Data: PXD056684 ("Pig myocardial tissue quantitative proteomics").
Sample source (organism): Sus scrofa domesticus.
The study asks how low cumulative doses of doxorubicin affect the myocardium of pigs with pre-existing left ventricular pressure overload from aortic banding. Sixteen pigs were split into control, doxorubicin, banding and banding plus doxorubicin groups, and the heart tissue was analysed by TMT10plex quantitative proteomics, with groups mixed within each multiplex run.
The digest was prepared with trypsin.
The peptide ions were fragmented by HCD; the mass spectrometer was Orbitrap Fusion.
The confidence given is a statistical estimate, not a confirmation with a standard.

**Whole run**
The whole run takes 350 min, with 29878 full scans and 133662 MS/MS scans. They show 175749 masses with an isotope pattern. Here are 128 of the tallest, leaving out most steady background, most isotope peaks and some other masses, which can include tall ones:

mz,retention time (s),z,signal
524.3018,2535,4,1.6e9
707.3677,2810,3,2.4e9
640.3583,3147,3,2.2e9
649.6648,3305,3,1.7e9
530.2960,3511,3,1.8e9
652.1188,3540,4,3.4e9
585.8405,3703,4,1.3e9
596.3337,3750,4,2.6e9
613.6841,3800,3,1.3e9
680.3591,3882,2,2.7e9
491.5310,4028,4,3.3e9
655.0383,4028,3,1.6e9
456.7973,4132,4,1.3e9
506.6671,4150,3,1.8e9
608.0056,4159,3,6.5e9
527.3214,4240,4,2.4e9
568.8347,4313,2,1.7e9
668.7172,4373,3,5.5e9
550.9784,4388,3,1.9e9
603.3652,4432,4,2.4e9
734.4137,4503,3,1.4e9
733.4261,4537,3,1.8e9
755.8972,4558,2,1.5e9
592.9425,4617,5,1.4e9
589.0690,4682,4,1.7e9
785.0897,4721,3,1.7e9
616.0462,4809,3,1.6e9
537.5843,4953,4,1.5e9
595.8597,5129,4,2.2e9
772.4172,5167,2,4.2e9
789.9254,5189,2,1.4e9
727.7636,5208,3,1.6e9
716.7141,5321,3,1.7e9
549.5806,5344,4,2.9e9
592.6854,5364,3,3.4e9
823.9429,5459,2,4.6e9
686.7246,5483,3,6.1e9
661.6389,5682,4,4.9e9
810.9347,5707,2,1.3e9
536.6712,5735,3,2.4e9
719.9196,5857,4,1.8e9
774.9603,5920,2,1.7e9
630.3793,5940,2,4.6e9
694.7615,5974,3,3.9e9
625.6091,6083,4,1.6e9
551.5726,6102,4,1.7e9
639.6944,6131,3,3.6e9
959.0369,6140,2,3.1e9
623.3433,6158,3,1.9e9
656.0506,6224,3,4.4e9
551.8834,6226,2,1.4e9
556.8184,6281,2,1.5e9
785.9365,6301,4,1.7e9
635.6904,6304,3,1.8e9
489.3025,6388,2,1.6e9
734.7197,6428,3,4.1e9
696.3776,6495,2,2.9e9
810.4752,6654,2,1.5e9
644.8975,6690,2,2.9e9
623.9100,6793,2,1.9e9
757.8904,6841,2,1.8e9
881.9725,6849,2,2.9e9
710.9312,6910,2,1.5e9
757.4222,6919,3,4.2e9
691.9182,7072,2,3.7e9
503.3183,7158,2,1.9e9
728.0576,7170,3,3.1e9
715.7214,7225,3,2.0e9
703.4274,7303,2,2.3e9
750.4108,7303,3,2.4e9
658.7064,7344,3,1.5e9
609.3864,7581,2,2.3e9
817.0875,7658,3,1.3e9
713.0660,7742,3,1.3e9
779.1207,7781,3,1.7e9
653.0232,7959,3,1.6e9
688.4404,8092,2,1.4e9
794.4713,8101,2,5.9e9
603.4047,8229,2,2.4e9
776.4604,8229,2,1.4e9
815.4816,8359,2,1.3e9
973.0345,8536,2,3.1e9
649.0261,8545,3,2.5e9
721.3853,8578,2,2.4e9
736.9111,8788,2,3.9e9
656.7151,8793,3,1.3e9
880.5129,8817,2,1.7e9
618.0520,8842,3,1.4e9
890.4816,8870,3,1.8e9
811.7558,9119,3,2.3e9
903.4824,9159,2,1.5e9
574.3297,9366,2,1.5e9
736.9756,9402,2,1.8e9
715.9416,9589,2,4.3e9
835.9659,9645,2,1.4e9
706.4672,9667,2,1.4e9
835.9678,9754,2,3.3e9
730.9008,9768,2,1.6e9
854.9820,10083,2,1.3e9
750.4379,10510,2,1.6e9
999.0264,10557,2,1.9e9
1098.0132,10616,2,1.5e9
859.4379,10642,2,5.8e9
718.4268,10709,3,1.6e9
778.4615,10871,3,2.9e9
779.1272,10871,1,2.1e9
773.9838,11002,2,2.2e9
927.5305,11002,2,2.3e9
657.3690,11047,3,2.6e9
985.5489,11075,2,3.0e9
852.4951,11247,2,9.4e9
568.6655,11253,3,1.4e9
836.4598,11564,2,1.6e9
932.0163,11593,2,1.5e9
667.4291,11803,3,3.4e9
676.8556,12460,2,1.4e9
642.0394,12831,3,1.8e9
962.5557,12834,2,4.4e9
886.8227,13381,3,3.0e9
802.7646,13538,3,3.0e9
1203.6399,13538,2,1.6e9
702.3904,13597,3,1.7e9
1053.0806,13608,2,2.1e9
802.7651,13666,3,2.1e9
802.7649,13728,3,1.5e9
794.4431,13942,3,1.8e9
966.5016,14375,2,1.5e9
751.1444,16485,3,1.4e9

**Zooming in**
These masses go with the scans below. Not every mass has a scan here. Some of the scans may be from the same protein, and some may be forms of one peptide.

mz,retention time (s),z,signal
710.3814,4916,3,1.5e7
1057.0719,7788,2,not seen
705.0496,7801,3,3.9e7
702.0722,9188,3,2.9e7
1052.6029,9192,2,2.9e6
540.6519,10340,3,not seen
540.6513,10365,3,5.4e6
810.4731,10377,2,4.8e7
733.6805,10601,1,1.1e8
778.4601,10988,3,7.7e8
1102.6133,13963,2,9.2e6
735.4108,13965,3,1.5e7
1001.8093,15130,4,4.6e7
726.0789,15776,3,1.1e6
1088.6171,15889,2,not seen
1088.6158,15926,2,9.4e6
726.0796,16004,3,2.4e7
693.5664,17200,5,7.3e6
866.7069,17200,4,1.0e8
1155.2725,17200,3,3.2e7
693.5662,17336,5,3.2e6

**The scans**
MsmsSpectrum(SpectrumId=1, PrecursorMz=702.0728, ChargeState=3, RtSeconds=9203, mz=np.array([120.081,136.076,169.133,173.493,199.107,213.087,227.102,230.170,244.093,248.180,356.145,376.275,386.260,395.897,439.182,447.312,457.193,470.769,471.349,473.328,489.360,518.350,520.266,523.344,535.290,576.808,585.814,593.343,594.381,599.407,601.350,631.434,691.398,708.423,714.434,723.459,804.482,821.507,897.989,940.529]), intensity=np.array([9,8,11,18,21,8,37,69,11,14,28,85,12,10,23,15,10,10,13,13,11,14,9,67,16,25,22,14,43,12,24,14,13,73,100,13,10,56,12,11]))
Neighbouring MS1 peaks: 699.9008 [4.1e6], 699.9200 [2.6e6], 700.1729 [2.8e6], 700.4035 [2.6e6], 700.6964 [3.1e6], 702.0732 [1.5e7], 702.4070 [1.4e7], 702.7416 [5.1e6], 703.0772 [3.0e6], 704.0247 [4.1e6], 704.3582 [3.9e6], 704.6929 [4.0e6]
Sequence: LK[+229.1629]GADPEETILNAFK[+229.1629]
Confidence in the match: near certain, 99%
Protein: MYL2 (MYL2, Q8MHY0)
Matched peaks: {"714.43": "b5", "376.28": "y1", "708.42": "y4", "230.17": "whole tag", "523.34": "y2", "821.51": "y5", "594.38": "y3", "227.10": "int. PE", "356.15": "int. PEE", "576.81": "b9-H2O++", "601.35": "int. K[+229.1629]GAD", "585.81": "b9++", "199.11": "int. PE-CO", "535.29": "b8++", "691.40": "y4-NH3", "471.35": "b2", "599.41": "b4", "940.53": "b7", "244.09": "int. GAD", "470.77": "b7++", "804.48": "y5-NH3", "457.19": "int. PEET", "120.08": "imm F", "213.09": "int. DP"}

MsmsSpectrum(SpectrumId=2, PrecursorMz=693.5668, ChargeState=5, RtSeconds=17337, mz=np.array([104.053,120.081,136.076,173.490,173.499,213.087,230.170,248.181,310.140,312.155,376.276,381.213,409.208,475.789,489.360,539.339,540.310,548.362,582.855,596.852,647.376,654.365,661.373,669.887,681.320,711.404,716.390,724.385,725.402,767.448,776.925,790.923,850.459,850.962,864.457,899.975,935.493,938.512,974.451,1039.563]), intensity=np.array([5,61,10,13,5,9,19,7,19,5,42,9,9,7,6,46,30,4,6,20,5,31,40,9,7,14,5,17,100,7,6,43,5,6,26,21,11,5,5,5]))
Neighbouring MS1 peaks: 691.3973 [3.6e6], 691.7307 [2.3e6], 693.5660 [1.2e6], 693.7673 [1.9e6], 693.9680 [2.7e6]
Sequence: [+229.1629]-FSK[+229.1629]EEIEQMFAAFPPDVTGNLDYK[+229.1629]
Confidence in the match: near certain, 99%
Protein: MYL2 (MYL2, Q8MHY0)
Matched peaks: {"725.40": "b8++", "120.08": "imm F", "539.34": "y2", "790.92": "b9++", "376.28": "y1", "661.37": "b7++", "654.37": "y3", "540.31": "b5++", "864.46": "b10++", "899.98": "b11++", "596.85": "b6++", "310.14": "int. PPD", "230.17": "whole tag", "724.39": "y11++", "935.49": "b12++", "136.08": "imm Y", "409.21": "int. PPDV", "213.09": "int. PD", "767.45": "y4", "475.79": "b4++", "312.16": "int. PDV", "104.05": "imm M", "1039.56": "y7", "938.51": "y6", "716.39": "b8-H2O++"}

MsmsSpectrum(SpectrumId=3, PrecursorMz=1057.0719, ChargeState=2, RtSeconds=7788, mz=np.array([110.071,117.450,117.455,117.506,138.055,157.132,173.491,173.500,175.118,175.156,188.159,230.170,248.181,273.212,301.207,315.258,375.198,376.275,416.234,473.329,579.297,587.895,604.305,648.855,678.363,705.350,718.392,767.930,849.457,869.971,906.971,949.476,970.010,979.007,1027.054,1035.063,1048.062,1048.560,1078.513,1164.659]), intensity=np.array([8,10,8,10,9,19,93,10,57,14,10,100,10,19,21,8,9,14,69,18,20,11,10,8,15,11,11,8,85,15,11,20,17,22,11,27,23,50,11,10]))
Sequence: [+229.1629]-ADYVK[+229.1629]EMLTTQAER
Confidence in the match: near certain, 99%
Protein: MYL2 (MYL2, Q8MHY0)
Matched peaks: {"230.17": "whole tag", "849.46": "y12++", "416.23": "b2", "175.12": "y1", "1048.56": "prec-NH3++", "1048.06": "prec-H2O++", "301.21": "b1", "579.30": "b3", "949.48": "y8", "273.21": "a1", "970.01": "b13++", "678.36": "b4", "869.97": "b11++", "1078.51": "y9", "705.35": "y6", "906.97": "y13++", "718.39": "y10++", "604.31": "y5", "1164.66": "b6", "375.20": "y3", "767.93": "y11++"}

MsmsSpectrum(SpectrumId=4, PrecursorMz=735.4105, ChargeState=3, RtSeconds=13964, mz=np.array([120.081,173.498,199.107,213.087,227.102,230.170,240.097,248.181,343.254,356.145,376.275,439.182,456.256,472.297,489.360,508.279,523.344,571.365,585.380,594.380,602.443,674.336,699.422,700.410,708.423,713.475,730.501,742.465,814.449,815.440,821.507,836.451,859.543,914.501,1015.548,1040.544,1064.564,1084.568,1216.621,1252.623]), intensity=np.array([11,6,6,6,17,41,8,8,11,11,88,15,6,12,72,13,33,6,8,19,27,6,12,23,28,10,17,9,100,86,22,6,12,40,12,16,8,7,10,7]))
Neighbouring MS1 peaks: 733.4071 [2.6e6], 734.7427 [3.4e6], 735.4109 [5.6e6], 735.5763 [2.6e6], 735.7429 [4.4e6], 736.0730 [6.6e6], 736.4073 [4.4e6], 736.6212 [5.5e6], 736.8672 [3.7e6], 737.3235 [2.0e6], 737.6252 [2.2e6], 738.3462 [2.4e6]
Compared with scan 1, the neutral mass is about 100.01 Da heavier. Recurring here: that scan's y1, y2, y3, y4 and y5. Moved by the same mass: that scan's b2 to 571.37, b4 to 699.42, b5 to 814.45, b7 to 1040.54.
Sequence: [+229.1629]-LK[+100.0160]GADPEETILNAFK[+229.1629]
Confidence in the match: very likely, 90%
Protein: MYL2 (MYL2, Q8MHY0)
Matched peaks: {"814.45": "b5", "376.28": "y1", "230.17": "whole tag", "523.34": "y2", "708.42": "y4", "821.51": "y5", "594.38": "y3", "227.10": "int. PE", "1040.54": "b7", "699.42": "b4", "343.25": "b1", "356.15": "int. PEE", "120.08": "imm F", "1252.62": "b9-H2O", "199.11": "int. PE-CO", "213.09": "int. DP", "571.37": "b2", "456.26": "b6++"}

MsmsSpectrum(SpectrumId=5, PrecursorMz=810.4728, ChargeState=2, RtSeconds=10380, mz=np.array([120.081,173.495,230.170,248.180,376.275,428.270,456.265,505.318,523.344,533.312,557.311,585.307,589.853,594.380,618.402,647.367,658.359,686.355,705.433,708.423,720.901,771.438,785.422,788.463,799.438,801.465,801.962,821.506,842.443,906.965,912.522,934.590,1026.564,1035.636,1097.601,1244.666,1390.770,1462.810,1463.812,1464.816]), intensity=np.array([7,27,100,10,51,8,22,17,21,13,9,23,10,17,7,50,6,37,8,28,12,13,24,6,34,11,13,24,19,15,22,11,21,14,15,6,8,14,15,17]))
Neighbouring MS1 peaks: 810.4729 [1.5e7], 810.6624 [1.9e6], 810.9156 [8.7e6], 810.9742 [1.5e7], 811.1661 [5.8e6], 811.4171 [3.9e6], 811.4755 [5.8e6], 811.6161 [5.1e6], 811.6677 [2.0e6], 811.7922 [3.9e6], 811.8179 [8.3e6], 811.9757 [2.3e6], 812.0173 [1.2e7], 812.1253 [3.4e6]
Relative to scan 1, the neutral mass is about 484.27 Da lighter. Recurring here: that scan's y1, y2, y3, y4 and y5. Shifted by that mass: scan 1's b7 to 456.27 (b2 here).
Sequence: [+229.1629]-PEETILNAFK[+229.1629]
Confidence in the match: near certain, 99%
Protein: MYL2 (MYL2, Q8MHY0)
Matched peaks: {"230.17": "whole tag", "376.28": "y1", "647.37": "y9++", "686.36": "b4", "799.44": "b5", "708.42": "y4", "821.51": "y5", "585.31": "b3", "456.27": "b2", "912.52": "b6", "1026.56": "b7", "523.34": "y2", "594.38": "y3", "1097.60": "b8", "1035.64": "y7", "771.44": "a5", "801.96": "prec-NH3++", "934.59": "y6", "801.47": "prec-H2O++", "557.31": "a3", "428.27": "a2", "120.08": "imm F", "658.36": "a4", "1244.67": "b9"}

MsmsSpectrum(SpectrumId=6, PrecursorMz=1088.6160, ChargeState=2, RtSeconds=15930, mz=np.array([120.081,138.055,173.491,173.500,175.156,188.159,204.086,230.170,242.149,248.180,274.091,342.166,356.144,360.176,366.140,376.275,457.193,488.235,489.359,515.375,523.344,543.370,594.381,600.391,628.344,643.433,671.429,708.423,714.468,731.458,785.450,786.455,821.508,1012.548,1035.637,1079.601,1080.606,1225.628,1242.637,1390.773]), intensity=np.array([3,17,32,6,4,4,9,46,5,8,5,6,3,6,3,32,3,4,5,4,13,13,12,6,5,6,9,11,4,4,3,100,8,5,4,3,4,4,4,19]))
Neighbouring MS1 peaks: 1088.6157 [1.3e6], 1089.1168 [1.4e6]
Compared with scan 1, the neutral mass is about 72.02 Da heavier. The peaks in common include that scan's y1, y2, y3, y4 and y5. Shifted by that mass: that scan's b2 to 543.37, b4 to 671.43, b5 to 786.46, b7 to 1012.55.
Sequence: [+229.1629]-LK[+72.0211]GADPEETILNAFK[+229.1629]
Confidence in the match: likely, 75%
Protein: MYL2 (MYL2, Q8MHY0), if the peptide is right
Matched peaks: {"786.46": "b5", "230.17": "whole tag", "376.28": "y1", "1390.77": "y10", "543.37": "b2", "523.34": "y2", "594.38": "y3", "708.42": "y4", "671.43": "b4", "821.51": "y5", "600.39": "b3", "643.43": "a4", "1012.55": "b7", "515.38": "a2", "1242.64": "b9", "1035.64": "y7", "1079.60": "prec-H2O++", "120.08": "imm F", "356.14": "int. PEE", "457.19": "int. PEET"}

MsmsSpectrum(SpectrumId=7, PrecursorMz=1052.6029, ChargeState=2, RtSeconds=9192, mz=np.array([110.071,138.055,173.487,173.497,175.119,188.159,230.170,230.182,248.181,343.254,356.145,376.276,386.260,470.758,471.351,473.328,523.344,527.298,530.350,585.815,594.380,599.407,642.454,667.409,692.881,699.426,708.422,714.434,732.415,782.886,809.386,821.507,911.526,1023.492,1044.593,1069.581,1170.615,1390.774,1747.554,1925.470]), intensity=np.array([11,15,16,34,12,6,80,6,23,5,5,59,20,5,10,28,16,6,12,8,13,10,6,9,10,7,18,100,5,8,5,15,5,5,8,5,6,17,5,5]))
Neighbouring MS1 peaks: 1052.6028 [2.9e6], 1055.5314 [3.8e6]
The same neutral mass as scan 1, at another charge and at about the same time. Shared peaks include scan 1's b4, b5, b9++, y1, y2, y3, y4 and y5.
Sequence: LK[+229.1629]GADPEETILNAFK[+229.1629]
Confidence in the match: near certain, 99%
Protein: MYL2 (MYL2, Q8MHY0)
Matched peaks: {"714.43": "b5", "230.17": "whole tag", "376.28": "y1", "708.42": "y4", "1390.77": "y10", "523.34": "y2", "821.51": "y5", "594.38": "y3", "599.41": "b4", "471.35": "b2", "585.82": "b9++", "1170.62": "b9", "1069.58": "b8", "356.15": "int. PEE"}

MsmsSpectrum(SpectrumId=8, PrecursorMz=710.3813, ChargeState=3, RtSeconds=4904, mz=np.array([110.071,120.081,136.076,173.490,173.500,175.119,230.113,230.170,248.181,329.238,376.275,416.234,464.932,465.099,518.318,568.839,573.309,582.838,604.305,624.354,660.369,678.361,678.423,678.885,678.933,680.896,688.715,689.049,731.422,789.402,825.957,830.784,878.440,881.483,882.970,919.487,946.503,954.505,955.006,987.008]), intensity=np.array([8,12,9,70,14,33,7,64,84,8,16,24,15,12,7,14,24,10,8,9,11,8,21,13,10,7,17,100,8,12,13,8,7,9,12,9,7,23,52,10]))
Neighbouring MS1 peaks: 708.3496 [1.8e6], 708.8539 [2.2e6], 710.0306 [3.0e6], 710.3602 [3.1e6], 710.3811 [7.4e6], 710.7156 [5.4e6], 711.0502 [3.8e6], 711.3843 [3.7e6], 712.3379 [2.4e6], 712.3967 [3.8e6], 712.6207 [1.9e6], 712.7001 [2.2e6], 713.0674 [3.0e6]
Relative to scan 3, the neutral mass is about 15.99 Da heavier. The peaks in common include that scan's b2, b4, y1 and y5.
Sequence: [+229.1629]-ADYVK[+229.1629]EM[+15.9949]LTTQAER
Confidence in the match: very likely, 90%
Protein: MYL2 (MYL2, Q8MHY0)
Matched peaks: {"689.05": "prec-CH4SO+++", "230.17": "whole tag", "175.12": "y1", "416.23": "b2", "582.84": "b6++", "136.08": "imm Y", "604.31": "y5", "678.36": "b4", "518.32": "b5++"}

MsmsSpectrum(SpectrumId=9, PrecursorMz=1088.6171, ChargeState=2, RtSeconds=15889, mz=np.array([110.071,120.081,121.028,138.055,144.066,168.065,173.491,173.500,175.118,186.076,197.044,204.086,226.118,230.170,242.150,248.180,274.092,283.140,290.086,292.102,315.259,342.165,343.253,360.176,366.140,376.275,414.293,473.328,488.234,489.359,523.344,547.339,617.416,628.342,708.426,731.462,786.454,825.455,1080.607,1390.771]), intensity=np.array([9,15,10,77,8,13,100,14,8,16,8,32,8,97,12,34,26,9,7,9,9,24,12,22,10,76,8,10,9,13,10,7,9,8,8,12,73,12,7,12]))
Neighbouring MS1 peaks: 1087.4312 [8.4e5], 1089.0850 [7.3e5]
Sequence: no reliable match

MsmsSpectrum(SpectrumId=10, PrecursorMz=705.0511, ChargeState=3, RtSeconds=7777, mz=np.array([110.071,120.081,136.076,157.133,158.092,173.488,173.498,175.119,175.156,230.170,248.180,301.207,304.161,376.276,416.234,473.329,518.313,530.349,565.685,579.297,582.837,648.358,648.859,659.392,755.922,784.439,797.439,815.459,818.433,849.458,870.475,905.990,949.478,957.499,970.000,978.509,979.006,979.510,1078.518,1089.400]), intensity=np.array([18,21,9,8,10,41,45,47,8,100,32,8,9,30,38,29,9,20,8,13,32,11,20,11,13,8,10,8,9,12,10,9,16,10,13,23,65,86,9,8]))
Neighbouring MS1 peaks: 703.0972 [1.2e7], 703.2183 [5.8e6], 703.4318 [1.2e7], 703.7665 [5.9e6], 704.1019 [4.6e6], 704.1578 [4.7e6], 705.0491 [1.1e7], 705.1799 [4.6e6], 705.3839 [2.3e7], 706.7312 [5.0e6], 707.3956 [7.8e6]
Same neutral mass as scan 3, at another charge and at about the same time. Recurring here: scan 3's b1, b2, b3, y1, y8, y9 and y12++.
Sequence: [+229.1629]-ADYVK[+229.1629]EMLTTQAER
Confidence in the match: near certain, 99%
Protein: MYL2 (MYL2, Q8MHY0)
Matched peaks: {"230.17": "whole tag", "175.12": "y1", "416.23": "b2", "582.84": "b6++", "949.48": "y8", "579.30": "b3", "849.46": "y12++", "648.36": "b7++", "158.09": "y1-NH3", "797.44": "b10-NH3++", "1078.52": "y9", "518.31": "b5++", "136.08": "imm Y", "818.43": "y7", "304.16": "y2", "301.21": "b1"}

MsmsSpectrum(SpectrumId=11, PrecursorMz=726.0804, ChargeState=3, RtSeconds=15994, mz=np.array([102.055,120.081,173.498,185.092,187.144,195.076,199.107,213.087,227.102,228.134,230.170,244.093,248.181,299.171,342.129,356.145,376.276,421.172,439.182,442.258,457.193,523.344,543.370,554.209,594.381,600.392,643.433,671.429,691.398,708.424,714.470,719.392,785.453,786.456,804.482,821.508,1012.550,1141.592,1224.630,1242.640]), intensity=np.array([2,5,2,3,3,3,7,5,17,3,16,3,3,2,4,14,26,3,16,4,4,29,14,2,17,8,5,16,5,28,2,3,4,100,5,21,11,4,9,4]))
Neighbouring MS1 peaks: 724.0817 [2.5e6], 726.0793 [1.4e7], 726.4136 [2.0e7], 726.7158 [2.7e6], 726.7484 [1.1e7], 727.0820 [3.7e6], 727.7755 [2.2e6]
Compared with scan 1, this peptide measures about 72.02 Da heavier. The peaks in common include scan 1's y1, y2, y3, y4 and y5. Moved by the same mass: scan 1's b2 to 543.37, b4 to 671.43, b5 to 786.46, b7 to 1012.55.
Sequence: [+229.1629]-LK[+72.0211]GADPEETILNAFK[+229.1629]
Confidence in the match: likely, 75%
Protein: MYL2 (MYL2, Q8MHY0), if the peptide is right
Matched peaks: {"786.46": "b5", "523.34": "y2", "708.42": "y4", "376.28": "y1", "821.51": "y5", "227.10": "int. PE", "594.38": "y3", "230.17": "whole tag", "671.43": "b4", "356.15": "int. PEE", "543.37": "b2", "1012.55": "b7", "1224.63": "b9-H2O", "600.39": "b3", "199.11": "int. PE-CO", "804.48": "y5-NH3", "691.40": "y4-NH3", "120.08": "imm F", "213.09": "int. DP", "643.43": "a4", "342.13": "int. DPE", "1141.59": "b8", "1242.64": "b9", "442.26": "b6++", "457.19": "int. PEET", "244.09": "int. GAD", "228.13": "int. LN", "185.09": "int. DP-CO", "102.06": "imm E", "299.17": "int. LNA"}

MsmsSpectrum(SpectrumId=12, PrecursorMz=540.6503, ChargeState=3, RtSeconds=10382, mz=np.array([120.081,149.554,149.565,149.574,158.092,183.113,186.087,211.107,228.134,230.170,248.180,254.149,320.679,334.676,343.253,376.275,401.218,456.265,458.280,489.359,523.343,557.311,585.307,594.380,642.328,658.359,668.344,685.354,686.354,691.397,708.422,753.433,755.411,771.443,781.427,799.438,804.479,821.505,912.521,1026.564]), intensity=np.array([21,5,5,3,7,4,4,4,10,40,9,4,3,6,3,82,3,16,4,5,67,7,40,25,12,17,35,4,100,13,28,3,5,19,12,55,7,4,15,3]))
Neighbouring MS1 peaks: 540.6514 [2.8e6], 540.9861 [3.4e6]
The same neutral mass as scan 5, in a different charge state and at about the same time. Shared peaks include that scan's b5, b6, b7, y1, y2, y3, y4 and y5.
Sequence: [+229.1629]-PEETILNAFK[+229.1629]
Confidence in the match: near certain, 99%
Protein: MYL2 (MYL2, Q8MHY0)
Matched peaks: {"686.35": "b4", "376.28": "y1", "523.34": "y2", "799.44": "b5", "585.31": "b3", "230.17": "whole tag", "668.34": "b4-H2O", "708.42": "y4", "594.38": "y3", "120.08": "imm F", "771.44": "a5", "658.36": "a4", "456.27": "b2", "912.52": "b6", "691.40": "y4-NH3", "781.43": "b5-H2O", "228.13": "int. LN", "557.31": "a3", "158.09": "int. NA-CO", "804.48": "y5-NH3", "821.51": "y5", "186.09": "int. NA", "1026.56": "b7"}

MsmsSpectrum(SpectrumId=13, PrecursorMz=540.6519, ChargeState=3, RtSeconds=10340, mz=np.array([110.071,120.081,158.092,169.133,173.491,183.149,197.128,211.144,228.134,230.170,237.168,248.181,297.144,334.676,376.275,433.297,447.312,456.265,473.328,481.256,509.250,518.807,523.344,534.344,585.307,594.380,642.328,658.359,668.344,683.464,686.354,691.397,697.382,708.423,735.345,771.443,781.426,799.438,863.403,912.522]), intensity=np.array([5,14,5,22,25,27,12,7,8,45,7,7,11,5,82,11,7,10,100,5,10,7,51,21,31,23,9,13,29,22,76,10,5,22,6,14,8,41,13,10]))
Same neutral mass as scan 5, at another charge. The peaks in common include that scan's b3, b4, b5, b6, y1, y2, y3 and y4.
Sequence: [+229.1629]-PEETILNAFK[+229.1629]
Confidence in the match: near certain, 99%
Protein: MYL2 (MYL2, Q8MHY0)
Matched peaks: {"376.28": "y1", "686.35": "b4", "523.34": "y2", "230.17": "whole tag", "799.44": "b5", "585.31": "b3", "668.34": "b4-H2O", "594.38": "y3", "708.42": "y4", "120.08": "imm F", "771.44": "a5", "658.36": "a4", "691.40": "y4-NH3", "456.27": "b2", "912.52": "b6", "781.43": "b5-H2O", "228.13": "int. LN"}

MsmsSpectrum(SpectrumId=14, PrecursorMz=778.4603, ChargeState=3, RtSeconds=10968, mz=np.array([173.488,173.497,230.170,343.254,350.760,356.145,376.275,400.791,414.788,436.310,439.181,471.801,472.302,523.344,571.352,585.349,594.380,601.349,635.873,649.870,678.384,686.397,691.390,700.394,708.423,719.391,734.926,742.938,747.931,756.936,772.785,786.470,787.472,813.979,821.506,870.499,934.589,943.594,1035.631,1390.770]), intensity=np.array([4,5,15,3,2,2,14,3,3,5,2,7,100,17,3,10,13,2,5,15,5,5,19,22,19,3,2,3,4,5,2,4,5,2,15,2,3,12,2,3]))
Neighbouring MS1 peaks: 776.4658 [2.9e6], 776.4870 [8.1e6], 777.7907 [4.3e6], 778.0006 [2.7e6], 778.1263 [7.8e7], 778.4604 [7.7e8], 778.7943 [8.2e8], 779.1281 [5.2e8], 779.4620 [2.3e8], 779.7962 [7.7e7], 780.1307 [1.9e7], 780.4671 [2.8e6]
Relative to scan 1, this peptide measures about 229.16 Da heavier. The peaks in common include scan 1's y1, y2, y3, y4 and y5. Moved by the same mass, divided by the ion's charge: that scan's b5 to 943.59, b7++ to 585.35, b8++ to 649.87, b9++ to 700.39.
Sequence: [+229.1629]-LK[+229.1629]GADPEETILNAFK[+229.1629]
Confidence in the match: near certain, 99%
Protein: MYL2 (MYL2, Q8MHY0)
Matched peaks: {"472.30": "b5++", "700.39": "b9++", "691.39": "y4-NH3", "708.42": "y4", "523.34": "y2", "821.51": "y5", "649.87": "b8++", "230.17": "whole tag", "376.28": "y1", "594.38": "y3", "943.59": "b5", "585.35": "b7++", "756.94": "b10++", "747.93": "b10-H2O++", "934.59": "y6", "414.79": "b4++", "343.25": "b1", "1390.77": "y10", "356.15": "int. PEE", "1035.63": "y7", "870.50": "b12++", "350.76": "b2++", "601.35": "int. K[+229.1629]GAD", "772.79": "prec-NH3+++"}

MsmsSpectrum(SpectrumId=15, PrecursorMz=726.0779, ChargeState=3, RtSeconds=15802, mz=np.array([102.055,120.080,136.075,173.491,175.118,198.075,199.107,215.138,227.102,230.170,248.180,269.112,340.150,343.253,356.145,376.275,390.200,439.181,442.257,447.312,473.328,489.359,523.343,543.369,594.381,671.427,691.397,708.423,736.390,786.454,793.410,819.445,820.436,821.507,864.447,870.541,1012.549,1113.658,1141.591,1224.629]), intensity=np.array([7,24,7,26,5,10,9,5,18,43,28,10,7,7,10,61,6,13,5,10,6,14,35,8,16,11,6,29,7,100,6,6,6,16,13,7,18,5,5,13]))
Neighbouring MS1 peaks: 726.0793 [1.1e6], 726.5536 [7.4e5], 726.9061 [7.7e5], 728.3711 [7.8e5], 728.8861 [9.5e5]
Against scan 1, this peptide measures about 72.02 Da heavier. The peaks in common include that scan's y1, y2, y3, y4 and y5. Moved by the same mass: scan 1's b2 to 543.37, b4 to 671.43, b5 to 786.45, b7 to 1012.55.
Sequence: [+229.1629]-LK[+72.0211]GADPEETILNAFK[+229.1629]
Confidence in the match: likely, 75%
Protein: MYL2 (MYL2, Q8MHY0), if the peptide is right
Matched peaks: {"786.45": "b5", "376.28": "y1", "230.17": "whole tag", "523.34": "y2", "708.42": "y4", "120.08": "imm F", "1012.55": "b7", "227.10": "int. PE", "821.51": "y5", "594.38": "y3", "1224.63": "b9-H2O", "671.43": "b4", "356.15": "int. PEE", "199.11": "int. PE-CO", "543.37": "b2", "343.25": "b1", "102.06": "imm E", "691.40": "y4-NH3", "442.26": "b6++", "215.14": "int. TI", "1141.59": "b8"}

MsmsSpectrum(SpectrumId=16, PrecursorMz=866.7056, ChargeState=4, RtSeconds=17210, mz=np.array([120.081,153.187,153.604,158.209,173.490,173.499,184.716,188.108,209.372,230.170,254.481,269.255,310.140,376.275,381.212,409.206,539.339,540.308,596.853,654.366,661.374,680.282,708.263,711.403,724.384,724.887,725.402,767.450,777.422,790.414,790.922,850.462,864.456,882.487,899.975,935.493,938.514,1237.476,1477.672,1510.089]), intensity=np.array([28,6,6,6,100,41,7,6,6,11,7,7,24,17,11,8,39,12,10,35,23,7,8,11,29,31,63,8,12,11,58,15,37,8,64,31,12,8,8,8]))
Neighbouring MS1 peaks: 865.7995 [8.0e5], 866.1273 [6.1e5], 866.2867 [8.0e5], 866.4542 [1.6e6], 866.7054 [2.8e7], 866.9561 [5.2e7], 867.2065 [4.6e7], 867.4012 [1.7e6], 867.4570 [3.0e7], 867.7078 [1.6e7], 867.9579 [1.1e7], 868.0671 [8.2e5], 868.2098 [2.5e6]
The same neutral mass as scan 2, at another charge, but 2 min earlier. The peaks in common include that scan's b11++, b12++, y1, y2, y3, y4, y6 and y11++.
Sequence: [+229.1629]-FSK[+229.1629]EEIEQMFAAFPPDVTGNLDYK[+229.1629]
Confidence in the match: near certain, 99%
Protein: MYL2 (MYL2, Q8MHY0)
Matched peaks: {"899.98": "b11++", "725.40": "b8++", "790.92": "b9++", "539.34": "y2", "864.46": "b10++", "654.37": "y3", "724.89": "y11++ isotope", "935.49": "b12++", "724.38": "y11++", "120.08": "imm F", "310.14": "int. PPD", "661.37": "b7++", "376.28": "y1", "938.51": "y6", "540.31": "b5++", "230.17": "whole tag", "596.85": "b6++", "409.21": "int. PPDV", "767.45": "y4"}

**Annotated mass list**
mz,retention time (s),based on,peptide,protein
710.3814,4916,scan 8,[+229.1629]-ADYVK[+229.1629]EM[+15.9949]LTTQAER,MYL2
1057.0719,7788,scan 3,[+229.1629]-ADYVK[+229.1629]EMLTTQAER,MYL2
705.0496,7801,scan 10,[+229.1629]-ADYVK[+229.1629]EMLTTQAER,MYL2
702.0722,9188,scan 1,LK[+229.1629]GADPEETILNAFK[+229.1629],MYL2
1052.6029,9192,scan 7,LK[+229.1629]GADPEETILNAFK[+229.1629],MYL2
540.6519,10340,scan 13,[+229.1629]-PEETILNAFK[+229.1629],MYL2
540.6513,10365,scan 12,[+229.1629]-PEETILNAFK[+229.1629],MYL2
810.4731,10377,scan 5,[+229.1629]-PEETILNAFK[+229.1629],MYL2
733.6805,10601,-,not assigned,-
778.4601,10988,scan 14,[+229.1629]-LK[+229.1629]GADPEETILNAFK[+229.1629],MYL2
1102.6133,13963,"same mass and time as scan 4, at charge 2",[+229.1629]-LK[+100.0160]GADPEETILNAFK[+229.1629],MYL2
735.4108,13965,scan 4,[+229.1629]-LK[+100.0160]GADPEETILNAFK[+229.1629],MYL2
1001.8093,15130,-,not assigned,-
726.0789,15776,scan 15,[+229.1629]-LK[+72.0211]GADPEETILNAFK[+229.1629] (uncertain),"MYL2, if the peptide is right"
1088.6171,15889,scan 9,not assigned,-
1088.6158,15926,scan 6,[+229.1629]-LK[+72.0211]GADPEETILNAFK[+229.1629] (uncertain),"MYL2, if the peptide is right"
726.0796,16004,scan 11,[+229.1629]-LK[+72.0211]GADPEETILNAFK[+229.1629] (uncertain),"MYL2, if the peptide is right"
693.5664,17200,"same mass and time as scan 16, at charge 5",[+229.1629]-FSK[+229.1629]EEIEQMFAAFPPDVTGNLDYK[+229.1629],MYL2
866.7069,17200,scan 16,[+229.1629]-FSK[+229.1629]EEIEQMFAAFPPDVTGNLDYK[+229.1629],MYL2
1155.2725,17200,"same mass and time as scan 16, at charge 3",[+229.1629]-FSK[+229.1629]EEIEQMFAAFPPDVTGNLDYK[+229.1629],MYL2
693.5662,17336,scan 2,[+229.1629]-FSK[+229.1629]EEIEQMFAAFPPDVTGNLDYK[+229.1629],MYL2

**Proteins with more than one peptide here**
- Scans 1, 2, 3, 4, 5, 7, 8, 10, 12, 13, 14 and 16: 4 peptides of MYL2 (MYL2, Q8MHY0). These scans cover residues 90-104 and 116-153 of its 166 residues. Scans 6, 11 and 15 may belong here too.